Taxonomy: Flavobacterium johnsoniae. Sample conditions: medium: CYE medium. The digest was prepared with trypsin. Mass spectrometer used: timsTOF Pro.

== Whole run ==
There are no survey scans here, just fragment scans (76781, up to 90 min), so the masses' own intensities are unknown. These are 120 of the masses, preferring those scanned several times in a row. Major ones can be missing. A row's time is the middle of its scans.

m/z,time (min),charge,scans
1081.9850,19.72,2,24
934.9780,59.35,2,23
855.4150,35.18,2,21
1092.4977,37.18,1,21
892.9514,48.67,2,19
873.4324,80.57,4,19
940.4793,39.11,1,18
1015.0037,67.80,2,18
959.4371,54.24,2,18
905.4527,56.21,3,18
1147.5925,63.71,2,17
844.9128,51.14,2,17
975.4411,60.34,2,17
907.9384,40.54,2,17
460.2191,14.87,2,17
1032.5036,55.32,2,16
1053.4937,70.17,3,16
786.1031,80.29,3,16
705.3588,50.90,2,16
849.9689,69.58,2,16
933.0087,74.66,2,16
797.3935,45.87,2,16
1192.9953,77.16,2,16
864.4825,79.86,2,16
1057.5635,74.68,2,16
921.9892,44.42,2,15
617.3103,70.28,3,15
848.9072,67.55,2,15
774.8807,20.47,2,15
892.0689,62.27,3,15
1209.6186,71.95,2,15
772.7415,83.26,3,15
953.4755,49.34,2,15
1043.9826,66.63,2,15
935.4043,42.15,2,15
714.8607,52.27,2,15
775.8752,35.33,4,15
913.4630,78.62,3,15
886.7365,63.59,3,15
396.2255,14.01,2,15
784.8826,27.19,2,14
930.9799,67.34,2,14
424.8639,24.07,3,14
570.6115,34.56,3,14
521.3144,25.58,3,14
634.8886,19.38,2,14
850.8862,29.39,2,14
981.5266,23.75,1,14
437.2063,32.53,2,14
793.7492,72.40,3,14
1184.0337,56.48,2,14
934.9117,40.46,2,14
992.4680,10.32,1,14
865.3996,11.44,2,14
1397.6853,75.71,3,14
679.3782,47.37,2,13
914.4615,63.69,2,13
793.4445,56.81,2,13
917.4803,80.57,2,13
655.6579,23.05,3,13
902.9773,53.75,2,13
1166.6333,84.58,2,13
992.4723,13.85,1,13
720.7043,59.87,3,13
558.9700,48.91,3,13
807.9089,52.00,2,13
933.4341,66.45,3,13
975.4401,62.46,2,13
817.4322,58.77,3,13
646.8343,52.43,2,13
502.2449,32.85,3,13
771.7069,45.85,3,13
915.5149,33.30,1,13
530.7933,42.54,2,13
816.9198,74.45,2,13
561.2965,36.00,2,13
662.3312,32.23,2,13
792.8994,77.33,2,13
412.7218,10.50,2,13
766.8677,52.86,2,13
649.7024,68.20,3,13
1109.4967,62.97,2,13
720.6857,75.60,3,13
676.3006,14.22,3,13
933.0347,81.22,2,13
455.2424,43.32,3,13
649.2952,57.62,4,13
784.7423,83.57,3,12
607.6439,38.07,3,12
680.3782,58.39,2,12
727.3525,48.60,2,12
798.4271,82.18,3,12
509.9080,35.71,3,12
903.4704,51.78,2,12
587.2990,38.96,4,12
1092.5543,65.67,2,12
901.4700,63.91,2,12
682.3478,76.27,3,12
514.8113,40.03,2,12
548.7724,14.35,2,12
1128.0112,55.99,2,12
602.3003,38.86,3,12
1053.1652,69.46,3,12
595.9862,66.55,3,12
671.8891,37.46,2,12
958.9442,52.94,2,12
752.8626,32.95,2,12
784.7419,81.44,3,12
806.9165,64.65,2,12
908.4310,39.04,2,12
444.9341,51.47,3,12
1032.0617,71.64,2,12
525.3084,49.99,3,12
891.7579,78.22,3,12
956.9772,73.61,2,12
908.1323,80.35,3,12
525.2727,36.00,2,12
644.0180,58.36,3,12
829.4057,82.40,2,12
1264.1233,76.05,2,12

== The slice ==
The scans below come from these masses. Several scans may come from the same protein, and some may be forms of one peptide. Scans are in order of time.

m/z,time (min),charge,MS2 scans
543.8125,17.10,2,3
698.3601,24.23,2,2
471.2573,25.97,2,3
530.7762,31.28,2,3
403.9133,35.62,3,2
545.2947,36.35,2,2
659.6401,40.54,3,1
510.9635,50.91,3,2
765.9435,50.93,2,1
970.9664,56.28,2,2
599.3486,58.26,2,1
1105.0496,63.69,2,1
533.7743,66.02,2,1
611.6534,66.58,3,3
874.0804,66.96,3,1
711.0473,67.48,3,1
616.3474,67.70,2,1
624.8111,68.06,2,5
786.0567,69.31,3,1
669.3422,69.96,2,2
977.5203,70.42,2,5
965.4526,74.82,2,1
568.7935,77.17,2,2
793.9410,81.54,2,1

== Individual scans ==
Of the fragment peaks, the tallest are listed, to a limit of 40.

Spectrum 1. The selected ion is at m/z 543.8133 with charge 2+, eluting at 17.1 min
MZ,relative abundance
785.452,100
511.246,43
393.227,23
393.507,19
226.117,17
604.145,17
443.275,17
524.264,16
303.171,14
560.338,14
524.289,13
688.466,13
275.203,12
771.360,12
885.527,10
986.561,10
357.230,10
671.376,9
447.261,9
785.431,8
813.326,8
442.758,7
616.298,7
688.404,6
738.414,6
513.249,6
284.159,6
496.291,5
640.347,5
Annotated peaks:
ion	m/z
y2	275.20
y4	447.26
y5	560.34
y6	688.40
y7	785.45
y7 2+	393.23
y8 2+	442.76
y6-NH3	671.38
b3-H2O	284.16
int. PQ	226.12
int. PQLGD	511.25
First choice: TTVPQLGDKK
Certainty: almost certain

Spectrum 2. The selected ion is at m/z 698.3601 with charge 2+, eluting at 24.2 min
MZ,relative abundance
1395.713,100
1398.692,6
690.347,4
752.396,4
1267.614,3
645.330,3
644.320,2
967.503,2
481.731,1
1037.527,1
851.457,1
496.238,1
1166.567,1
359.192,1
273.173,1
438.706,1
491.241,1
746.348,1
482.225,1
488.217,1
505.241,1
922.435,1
Annotated peaks:
ion	m/z
y7	752.40
y8	851.46
y10	1037.53
y11	1166.57
y12	1267.61
b3	359.19
b6	644.32
prec	1395.71
First choice: KTEADVYNSALGK
Certainty: highly likely

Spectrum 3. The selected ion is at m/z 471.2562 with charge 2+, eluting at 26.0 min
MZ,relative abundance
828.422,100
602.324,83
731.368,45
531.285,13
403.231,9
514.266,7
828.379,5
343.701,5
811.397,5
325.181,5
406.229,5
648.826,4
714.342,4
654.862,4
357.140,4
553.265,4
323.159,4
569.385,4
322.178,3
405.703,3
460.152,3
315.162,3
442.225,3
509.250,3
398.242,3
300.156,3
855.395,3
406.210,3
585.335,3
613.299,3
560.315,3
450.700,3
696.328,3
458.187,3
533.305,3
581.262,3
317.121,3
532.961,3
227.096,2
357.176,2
Annotated peaks:
ion	m/z
y3	403.23
y4	531.29
y5	602.32
y6	731.37
y7	828.42
y4-NH3	514.27
y6-NH3	714.34
y7-NH3	811.40
y7-H2O 2+	405.70
b3-H2O	322.18
int. QLD	357.18
First choice: LPEAQLDR
Certainty: almost certain

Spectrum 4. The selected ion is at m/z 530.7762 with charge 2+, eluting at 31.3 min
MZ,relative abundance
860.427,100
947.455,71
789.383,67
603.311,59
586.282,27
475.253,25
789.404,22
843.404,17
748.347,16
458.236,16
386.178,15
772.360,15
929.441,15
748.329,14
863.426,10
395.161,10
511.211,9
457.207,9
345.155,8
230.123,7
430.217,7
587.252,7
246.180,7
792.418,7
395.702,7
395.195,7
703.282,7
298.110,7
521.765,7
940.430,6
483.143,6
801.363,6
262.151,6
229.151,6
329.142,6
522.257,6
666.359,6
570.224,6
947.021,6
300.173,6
Annotated peaks:
ion	m/z
y2	246.18
y4	475.25
y5	603.31
y6	789.38
y6 2+	395.20
y7	860.43
y8	947.46
b4	458.24
y2-NH3	229.15
y5-NH3	586.28
y6-NH3	772.36
y7-NH3	843.40
y8-H2O	929.44
prec-H2O 2+	521.77
prec-NH3 2+	522.26
int. NDV	329.14
int. SAW	345.16
int. AWQ	386.18
First choice: LSAWQNDVK
Certainty: almost certain

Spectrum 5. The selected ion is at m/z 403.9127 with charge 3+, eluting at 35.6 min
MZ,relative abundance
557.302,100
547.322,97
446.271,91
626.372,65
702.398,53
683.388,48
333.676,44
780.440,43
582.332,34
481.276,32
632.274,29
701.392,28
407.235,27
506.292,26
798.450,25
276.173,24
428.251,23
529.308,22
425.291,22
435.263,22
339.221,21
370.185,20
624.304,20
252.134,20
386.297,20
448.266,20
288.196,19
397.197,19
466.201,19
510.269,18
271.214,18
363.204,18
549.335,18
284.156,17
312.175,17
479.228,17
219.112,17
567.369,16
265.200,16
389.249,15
Annotated peaks:
ion	m/z
y3	389.25
y4	446.27
y5	547.32
y7	701.39
y8	798.45
y5-H2O	529.31
y7-H2O	683.39
y8-H2O	780.44
b6-NH3	549.34
a3	271.21
int. PGP	252.13
First choice: IKGIPGPTGTIR
Certainty: highly likely

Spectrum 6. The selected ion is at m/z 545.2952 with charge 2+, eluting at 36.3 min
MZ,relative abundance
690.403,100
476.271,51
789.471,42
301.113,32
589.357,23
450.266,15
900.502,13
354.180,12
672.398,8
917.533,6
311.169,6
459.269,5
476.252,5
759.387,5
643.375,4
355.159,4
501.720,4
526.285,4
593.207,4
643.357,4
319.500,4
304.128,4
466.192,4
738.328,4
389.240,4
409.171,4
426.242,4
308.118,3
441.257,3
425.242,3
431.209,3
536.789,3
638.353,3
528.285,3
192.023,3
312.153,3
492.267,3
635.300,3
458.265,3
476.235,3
Annotated peaks:
ion	m/z
y3	389.24
y4	476.27
y5	589.36
y6	690.40
y7	789.47
y8	917.53
y8 2+	459.27
b3	301.11
y4-H2O	458.27
y6-H2O	672.40
y8-NH3	900.50
y8-H2O 2+	450.27
First choice: GDQVTISEIK
Certainty: almost certain

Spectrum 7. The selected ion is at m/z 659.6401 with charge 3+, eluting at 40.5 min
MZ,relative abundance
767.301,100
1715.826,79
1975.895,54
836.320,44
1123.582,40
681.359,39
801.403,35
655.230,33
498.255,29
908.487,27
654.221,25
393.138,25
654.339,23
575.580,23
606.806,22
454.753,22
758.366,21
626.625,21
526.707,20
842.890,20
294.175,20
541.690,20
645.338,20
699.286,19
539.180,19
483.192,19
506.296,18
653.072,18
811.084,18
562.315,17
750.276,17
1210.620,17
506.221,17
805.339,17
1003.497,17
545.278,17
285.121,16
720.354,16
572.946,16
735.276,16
Annotated peaks:
ion	m/z
y2	294.18
y6	681.36
y8	908.49
y8 2+	454.75
y9 2+	498.26
y10	1123.58
y11	1210.62
y14 2+	801.40
y15	1715.83
b5	654.22
b6	767.30
b6-NH3	750.28
b7-H2O	836.32
First choice: TC(cam)NYDLSQSNIDSGKFK
Certainty: almost certain

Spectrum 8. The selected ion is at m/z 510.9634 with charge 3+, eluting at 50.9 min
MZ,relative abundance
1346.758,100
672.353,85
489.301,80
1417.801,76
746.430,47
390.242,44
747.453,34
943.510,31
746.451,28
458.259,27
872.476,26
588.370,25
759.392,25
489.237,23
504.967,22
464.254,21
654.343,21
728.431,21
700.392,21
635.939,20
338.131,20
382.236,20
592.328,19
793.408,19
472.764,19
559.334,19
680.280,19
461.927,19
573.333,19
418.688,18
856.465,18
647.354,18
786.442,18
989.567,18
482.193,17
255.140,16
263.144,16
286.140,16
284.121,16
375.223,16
Annotated peaks:
ion	m/z
y4	390.24
y5	489.30
y6	588.37
y8	746.45
y13	1346.76
y14	1417.80
b6	672.35
b8	872.48
b9	943.51
y8-H2O	728.43
y14-H2O 2+	700.39
b6-H2O	654.34
prec-H2O 3+	504.97
int. KEIS	458.26
First choice: LATEKEISAVVGVSK
Certainty: almost certain

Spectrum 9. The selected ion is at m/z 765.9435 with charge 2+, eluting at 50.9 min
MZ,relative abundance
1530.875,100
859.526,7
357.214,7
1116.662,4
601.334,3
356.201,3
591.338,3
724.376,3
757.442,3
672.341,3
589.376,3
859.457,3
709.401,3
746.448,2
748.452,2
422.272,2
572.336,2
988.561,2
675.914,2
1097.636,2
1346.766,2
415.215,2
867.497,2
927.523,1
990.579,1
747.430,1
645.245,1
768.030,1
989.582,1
Annotated peaks:
ion	m/z
y8	746.45
y9	859.53
y10	988.56
y11	1116.66
y13	1346.77
y14 2+	709.40
b4	415.22
prec-NH3 2+	757.44
prec	1530.88
First choice: LATEKEISAVVGVSK
Certainty: highly likely

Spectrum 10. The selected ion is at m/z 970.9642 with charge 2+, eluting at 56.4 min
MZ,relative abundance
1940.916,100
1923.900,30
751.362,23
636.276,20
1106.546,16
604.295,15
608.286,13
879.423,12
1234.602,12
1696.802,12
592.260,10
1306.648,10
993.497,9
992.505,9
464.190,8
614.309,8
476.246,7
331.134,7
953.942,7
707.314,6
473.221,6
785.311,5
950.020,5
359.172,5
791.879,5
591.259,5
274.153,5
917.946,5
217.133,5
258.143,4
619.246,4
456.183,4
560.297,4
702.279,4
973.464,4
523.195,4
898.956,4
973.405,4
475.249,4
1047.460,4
Annotated peaks:
ion	m/z
y4	475.25
y5	604.30
y6	751.36
y7	879.42
y8	992.51
y9	1106.55
y10	1234.60
y13 2+	791.88
y14	1696.80
b3	359.17
b4	473.22
b5	636.28
b6	707.31
y2-NH3	258.14
b4-NH3	456.18
b5-NH3	619.25
a2	217.13
a5	608.29
prec	1940.92
int. MNNY	523.20
First choice: LMNNYAQNLQFEEAQK
Certainty: almost certain

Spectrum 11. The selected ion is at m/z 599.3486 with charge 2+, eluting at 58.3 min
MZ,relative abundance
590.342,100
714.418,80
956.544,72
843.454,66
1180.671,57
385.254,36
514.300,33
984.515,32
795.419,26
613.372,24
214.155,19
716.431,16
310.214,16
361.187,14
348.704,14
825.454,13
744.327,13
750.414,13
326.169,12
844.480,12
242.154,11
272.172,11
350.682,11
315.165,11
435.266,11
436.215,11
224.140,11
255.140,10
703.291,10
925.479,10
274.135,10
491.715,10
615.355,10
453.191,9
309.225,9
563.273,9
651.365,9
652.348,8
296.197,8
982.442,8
Annotated peaks:
ion	m/z
y2	272.17
y3	385.25
y4	514.30
y5	613.37
y6	714.42
y7	843.45
y8	956.54
b2	242.15
y6-H2O 2+	348.70
y7-H2O	825.45
b2-H2O	224.14
b7-H2O	795.42
a2	214.16
prec-H2O 2+	590.34
First choice: QIIETVEIPR
Certainty: almost certain

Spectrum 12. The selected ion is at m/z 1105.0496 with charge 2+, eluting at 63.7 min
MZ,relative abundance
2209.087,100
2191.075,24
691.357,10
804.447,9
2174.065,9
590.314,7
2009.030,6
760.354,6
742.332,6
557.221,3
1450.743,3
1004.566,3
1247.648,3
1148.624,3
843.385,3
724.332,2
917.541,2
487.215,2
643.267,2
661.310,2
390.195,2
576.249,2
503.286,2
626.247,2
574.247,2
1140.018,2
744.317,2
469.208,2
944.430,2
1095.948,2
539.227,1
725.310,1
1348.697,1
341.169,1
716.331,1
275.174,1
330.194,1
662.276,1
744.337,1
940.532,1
Annotated peaks:
ion	m/z
y2	275.17
y3	390.20
y4	503.29
y5	590.31
y6	691.36
y7	804.45
y8	917.54
y9	1004.57
y11	1247.65
y12	1348.70
y19	2009.03
b5	487.22
b6	574.25
b8	760.35
b5-H2O	469.21
b6-NH3	557.22
b7-H2O	643.27
b8-H2O	742.33
b9-H2O	843.39
b10-H2O	944.43
prec	2209.09
First choice: EAANTSSVTTNESLLTSLDQK
Certainty: almost certain

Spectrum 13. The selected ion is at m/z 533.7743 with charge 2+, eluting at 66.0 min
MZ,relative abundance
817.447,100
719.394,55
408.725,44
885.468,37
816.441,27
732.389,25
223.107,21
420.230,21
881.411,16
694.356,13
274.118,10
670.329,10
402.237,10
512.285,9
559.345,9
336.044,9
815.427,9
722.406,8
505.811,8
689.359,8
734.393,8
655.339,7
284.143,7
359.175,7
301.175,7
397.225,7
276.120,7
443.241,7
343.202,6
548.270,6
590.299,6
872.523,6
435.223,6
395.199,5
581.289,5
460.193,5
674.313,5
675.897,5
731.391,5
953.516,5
Annotated peaks:
ion	m/z
y3	420.23
y5	719.39
y6	816.44
y6 2+	408.73
a2	223.11
int. PWI	397.23
First choice: SYPWIC(cam)IK
Certainty: highly likely

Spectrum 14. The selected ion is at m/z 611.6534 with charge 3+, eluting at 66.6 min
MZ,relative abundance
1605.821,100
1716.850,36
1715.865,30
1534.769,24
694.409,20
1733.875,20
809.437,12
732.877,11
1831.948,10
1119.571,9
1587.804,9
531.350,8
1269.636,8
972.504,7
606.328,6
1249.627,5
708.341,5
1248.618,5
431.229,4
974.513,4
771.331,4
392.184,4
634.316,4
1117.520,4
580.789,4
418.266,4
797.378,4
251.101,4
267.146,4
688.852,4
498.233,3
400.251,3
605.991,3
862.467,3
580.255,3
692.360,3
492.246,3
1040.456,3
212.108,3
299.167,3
Annotated peaks:
ion	m/z
y4	418.27
y5	531.35
y6	694.41
y7	809.44
y8	972.50
y9	1119.57
y10	1248.62
y11 2+	688.85
y13	1534.77
y14	1605.82
y15	1733.88
b3	299.17
b8 2+	431.23
b12 2+	708.34
y4-H2O	400.25
y14-H2O	1587.80
y15-H2O	1715.87
y15-NH3	1716.85
int. DYI	392.18
int. SKEF	492.25
y10 M+1	1249.63
First choice: VQAASKEFYDYIGTLK
Certainty: almost certain

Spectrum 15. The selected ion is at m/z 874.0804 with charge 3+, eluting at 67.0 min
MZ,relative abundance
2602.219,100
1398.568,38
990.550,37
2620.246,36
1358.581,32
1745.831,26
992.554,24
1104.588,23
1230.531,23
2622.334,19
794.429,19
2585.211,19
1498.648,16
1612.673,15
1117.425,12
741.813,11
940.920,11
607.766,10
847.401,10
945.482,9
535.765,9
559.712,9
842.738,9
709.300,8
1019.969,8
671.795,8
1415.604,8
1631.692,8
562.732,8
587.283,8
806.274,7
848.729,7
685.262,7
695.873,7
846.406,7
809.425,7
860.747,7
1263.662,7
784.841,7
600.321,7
Annotated peaks:
ion	m/z
y7	794.43
y9	990.55
y10	1104.59
y13 2+	695.87
y15 2+	809.43
b9	1117.43
b10	1230.53
b11	1358.58
b12	1415.60
b12-NH3	1398.57
b13-H2O	1498.65
b14-H2O	1612.67
b17-NH3 2+	940.92
prec	2620.25
First choice: HIEC(cam)FDNSNIQGTNPVAAC(cam)VVFK
Certainty: highly likely

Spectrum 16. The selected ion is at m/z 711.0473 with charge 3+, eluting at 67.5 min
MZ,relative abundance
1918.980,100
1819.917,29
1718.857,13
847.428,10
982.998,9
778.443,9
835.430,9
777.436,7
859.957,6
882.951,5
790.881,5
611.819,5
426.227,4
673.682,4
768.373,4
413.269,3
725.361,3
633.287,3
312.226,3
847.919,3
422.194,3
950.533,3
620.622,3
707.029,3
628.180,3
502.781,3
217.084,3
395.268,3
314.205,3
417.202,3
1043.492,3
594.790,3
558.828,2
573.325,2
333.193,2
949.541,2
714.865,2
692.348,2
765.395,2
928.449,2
Annotated peaks:
ion	m/z
y7	777.44
y15	1718.86
y16	1819.92
y17	1918.98
b3	312.23
b4	413.27
b4-H2O	395.27
b7-NH3	778.44
int. IVT	314.21
First choice: VIVTPEREMEGITSSEIIK
Certainty: about even

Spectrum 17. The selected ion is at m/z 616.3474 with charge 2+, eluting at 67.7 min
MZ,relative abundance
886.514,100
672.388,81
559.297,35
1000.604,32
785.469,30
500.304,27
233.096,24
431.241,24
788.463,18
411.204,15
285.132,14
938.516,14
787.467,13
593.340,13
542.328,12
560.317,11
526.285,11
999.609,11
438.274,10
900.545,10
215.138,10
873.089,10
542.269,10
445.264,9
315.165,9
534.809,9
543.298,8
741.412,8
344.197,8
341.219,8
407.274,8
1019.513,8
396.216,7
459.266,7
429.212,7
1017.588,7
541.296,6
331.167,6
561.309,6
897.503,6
Annotated peaks:
ion	m/z
y3	431.24
y4	559.30
y5	672.39
y6	785.47
y7	886.51
y8	999.61
y8 2+	500.30
b2	233.10
b5	560.32
b8	938.52
b9 2+	543.30
y4-NH3	542.27
b4-H2O	429.21
int. LT	215.14
int. MLTL	459.27
First choice: TMLTLIQHFK
Certainty: almost certain

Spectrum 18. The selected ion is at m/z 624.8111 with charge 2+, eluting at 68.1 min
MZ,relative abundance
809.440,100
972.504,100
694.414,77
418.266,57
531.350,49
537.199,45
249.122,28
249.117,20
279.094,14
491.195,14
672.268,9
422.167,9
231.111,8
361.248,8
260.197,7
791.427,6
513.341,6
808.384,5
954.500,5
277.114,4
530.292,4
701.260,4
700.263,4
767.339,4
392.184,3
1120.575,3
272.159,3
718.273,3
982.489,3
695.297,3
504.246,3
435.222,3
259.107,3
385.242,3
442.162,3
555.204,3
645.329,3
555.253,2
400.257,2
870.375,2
Against scan 14, this peptide measures about 584.33 Da lighter. Shared peaks include scan 14's y4, y5, y6, y7 and y8.
Annotated peaks:
ion	m/z
y2	260.20
y3	361.25
y4	418.27
y5	531.35
y6	694.41
y7	809.44
y8	972.50
b4	555.20
b5	718.27
y4-H2O	400.26
y5-H2O	513.34
y7-H2O	791.43
y8-H2O	954.50
b2-H2O	259.11
b3-H2O	422.17
b4-H2O	537.20
b5-H2O	700.26
b7-H2O	870.38
a2	249.12
int. IGT	272.16
int. IGTL	385.24
int. DYI	392.18
int. YIGT	435.22
int. YDY	442.16
First choice: EFYDYIGTLK
Certainty: almost certain

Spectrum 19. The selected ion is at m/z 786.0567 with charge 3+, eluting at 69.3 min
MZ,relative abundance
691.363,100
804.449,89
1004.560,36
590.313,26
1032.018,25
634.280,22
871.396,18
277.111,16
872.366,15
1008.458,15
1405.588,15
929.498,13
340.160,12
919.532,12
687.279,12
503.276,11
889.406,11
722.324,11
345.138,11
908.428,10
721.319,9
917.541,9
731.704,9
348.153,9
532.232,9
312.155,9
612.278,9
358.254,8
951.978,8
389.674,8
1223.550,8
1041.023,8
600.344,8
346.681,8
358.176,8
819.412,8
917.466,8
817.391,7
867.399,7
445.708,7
Compared with scan 12, this peptide measures about 147.06 Da heavier. The peaks in common include scan 12's y4, y5, y6, y7, y8 and y9. Moved by the same mass: that scan's b5 to 634.28 (b6 here), b6 to 721.32 (b7 here).
Annotated peaks:
ion	m/z
y4	503.28
y5	590.31
y6	691.36
y7	804.45
y8	917.54
y9	1004.56
b3	348.15
b6	634.28
b7	721.32
b10	1008.46
b12	1223.55
y20-NH3 2+	1032.02
b9-H2O	889.41
int. TNE	345.14
First choice: FEAANTSSVTTNESLLTSLDQK
Certainty: almost certain

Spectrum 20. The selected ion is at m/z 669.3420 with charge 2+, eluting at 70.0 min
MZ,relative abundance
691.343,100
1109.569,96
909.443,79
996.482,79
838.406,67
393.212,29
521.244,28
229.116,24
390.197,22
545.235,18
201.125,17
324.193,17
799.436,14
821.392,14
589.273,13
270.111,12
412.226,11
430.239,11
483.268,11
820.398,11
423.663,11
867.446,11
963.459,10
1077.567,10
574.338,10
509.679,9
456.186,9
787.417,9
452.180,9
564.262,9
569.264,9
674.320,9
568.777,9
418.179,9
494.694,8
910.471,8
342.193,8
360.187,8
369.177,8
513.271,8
Annotated peaks:
ion	m/z
y3	390.20
y4	521.24
y6	691.34
y7	838.41
y8	909.44
y9	996.48
y10	1109.57
b2	229.12
y6-NH3	674.32
y7-H2O	820.40
y7-NH3	821.39
b3-H2O	324.19
b8-H2O	799.44
a2	201.13
First choice: EVISAFGLMNEK
Certainty: almost certain

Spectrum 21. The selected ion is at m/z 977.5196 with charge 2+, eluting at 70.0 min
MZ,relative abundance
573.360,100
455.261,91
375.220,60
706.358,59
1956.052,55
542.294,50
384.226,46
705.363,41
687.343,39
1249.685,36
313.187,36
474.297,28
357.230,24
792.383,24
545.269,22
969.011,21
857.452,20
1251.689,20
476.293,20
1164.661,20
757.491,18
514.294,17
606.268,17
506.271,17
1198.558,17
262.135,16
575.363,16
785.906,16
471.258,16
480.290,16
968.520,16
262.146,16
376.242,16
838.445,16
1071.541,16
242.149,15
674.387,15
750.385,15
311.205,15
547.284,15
Annotated peaks:
ion	m/z
y2	262.14
y3	375.22
y4	474.30
y5	573.36
y7	757.49
y11	1249.69
y13 2+	750.39
y14 2+	785.91
b3	242.15
b4	313.19
b5	384.23
b6	455.26
b7	542.29
b8	705.36
b9	792.38
b8-H2O	687.34
prec-H2O 2+	968.52
prec-NH3 2+	969.01
First choice: AAVAAASYSNYQAIVVLDK
Certainty: almost certain

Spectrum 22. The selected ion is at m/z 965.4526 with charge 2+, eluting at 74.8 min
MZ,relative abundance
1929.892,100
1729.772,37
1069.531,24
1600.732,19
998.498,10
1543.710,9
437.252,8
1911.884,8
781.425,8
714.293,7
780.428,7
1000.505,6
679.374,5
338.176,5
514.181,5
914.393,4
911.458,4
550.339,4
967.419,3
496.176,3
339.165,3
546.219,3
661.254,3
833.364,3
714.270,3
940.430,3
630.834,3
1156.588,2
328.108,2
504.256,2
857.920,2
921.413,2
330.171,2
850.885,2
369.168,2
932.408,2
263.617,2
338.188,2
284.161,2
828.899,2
Annotated peaks:
ion	m/z
y2	338.18
y3	437.25
y4	550.34
y5	679.37
y6	780.43
y7	911.46
y8	998.50
y9	1069.53
y13	1543.71
y14	1600.73
y15	1729.77
b3	330.17
b7	714.29
b9	932.41
b9-H2O	914.39
prec	1929.89
int. PDDFA	546.22
First choice: TVEGPDDFASMTEIVYR
Certainty: almost certain

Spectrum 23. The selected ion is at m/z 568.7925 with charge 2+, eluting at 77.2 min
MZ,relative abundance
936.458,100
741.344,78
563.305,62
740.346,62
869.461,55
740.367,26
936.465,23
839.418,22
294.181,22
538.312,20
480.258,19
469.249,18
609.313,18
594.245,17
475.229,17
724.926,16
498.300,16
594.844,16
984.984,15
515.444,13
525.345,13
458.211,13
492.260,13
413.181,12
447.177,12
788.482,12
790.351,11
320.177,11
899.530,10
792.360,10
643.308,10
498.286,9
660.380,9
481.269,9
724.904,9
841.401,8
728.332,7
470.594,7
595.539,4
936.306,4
Annotated peaks:
ion	m/z
y2	294.18
y3	480.26
y4	609.31
y5	740.35
y6	839.42
y7	936.47
First choice: SIPVMEWFK
Certainty: almost certain

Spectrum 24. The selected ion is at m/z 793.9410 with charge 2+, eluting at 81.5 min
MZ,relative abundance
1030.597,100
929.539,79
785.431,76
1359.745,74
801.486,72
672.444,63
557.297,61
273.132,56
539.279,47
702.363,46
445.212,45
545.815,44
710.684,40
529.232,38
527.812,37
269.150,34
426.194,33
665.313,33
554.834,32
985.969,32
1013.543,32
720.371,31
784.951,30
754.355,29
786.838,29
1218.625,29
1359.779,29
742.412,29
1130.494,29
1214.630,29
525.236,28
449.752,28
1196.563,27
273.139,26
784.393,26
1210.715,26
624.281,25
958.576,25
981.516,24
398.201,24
Annotated peaks:
ion	m/z
y6	672.44
y7	801.49
y8	929.54
y9	1030.60
y12	1359.75
b5	557.30
b4-H2O	426.19
b5-H2O	539.28
prec-H2O 2+	784.95
prec-NH3 2+	785.43
First choice: NIDTLTQEAISLLR
Certainty: highly likely

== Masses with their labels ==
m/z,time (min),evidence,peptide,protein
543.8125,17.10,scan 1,TTVPQLGDKK,uvrC
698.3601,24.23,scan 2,KTEADVYNSALGK,gldM
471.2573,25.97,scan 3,LPEAQLDR,MoxR-like ATPase (A0A1M7C4N3)
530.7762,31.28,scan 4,LSAWQNDVK,gldM
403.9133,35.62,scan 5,IKGIPGPTGTIR,gldM
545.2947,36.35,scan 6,GDQVTISEIK,gldM
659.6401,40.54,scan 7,TC(cam)NYDLSQSNIDSGKFK,uvrC
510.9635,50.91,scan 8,LATEKEISAVVGVSK,uvrC
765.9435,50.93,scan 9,LATEKEISAVVGVSK,uvrC
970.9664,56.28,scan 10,LMNNYAQNLQFEEAQK,uvrC
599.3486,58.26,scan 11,QIIETVEIPR,MoxR-like ATPase (A0A1M7C4N3)
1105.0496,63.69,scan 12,EAANTSSVTTNESLLTSLDQK,gldM
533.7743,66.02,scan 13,SYPWIC(cam)IK,uvrC
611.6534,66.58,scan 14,VQAASKEFYDYIGTLK,gldM
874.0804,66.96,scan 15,HIEC(cam)FDNSNIQGTNPVAAC(cam)VVFK,uvrC
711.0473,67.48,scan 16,VIVTPEREMEGITSSEIIK (uncertain),"MoxR-like ATPase (A0A1M7C4N3), if the peptide is right"
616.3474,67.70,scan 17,TMLTLIQHFK,uvrC
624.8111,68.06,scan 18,EFYDYIGTLK,gldM
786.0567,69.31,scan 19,FEAANTSSVTTNESLLTSLDQK,gldM
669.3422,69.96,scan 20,EVISAFGLMNEK,gldM
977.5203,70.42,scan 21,AAVAAASYSNYQAIVVLDK,gldM
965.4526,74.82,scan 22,TVEGPDDFASMTEIVYR,uvrC
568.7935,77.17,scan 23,SIPVMEWFK,Acetylornithine deacetylase (A0A1M5MGL9)
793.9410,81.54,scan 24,NIDTLTQEAISLLR,Acetylornithine deacetylase (A0A1M5MGL9)

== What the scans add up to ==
- Scans 1, 7, 8, 9, 10, 13, 15, 17 and 22: 8 peptides of UvrABC system protein C (uvrC, A5FM03). These scans cover residues 100-107, 152-168, 216-231, 332-341, 390-412, 428-444, 556-565 and 572-586 of its 597 residues.
- Scans 2, 4, 5, 6, 12, 14, 18, 19, 20 and 21: 10 peptides of GldM (gldM, Q5EGM3). These scans cover residues 31-64, 82-97, 204-244, 404-415 and 482-491 of its 513 residues.
- Scans 3 and 11: 2 peptides of MoxR-like ATPase (SAMN05444388_10633, A0A1M7C4N3). These scans cover residues 181-188 and 328-337 of its 337 residues. Scan 16 may belong here too.
- Scans 23 and 24: 2 peptides of Acetylornithine deacetylase (SAMN05444388_104152, A0A1M5MGL9). These scans cover residues 3-16 and 200-208 of its 356 residues.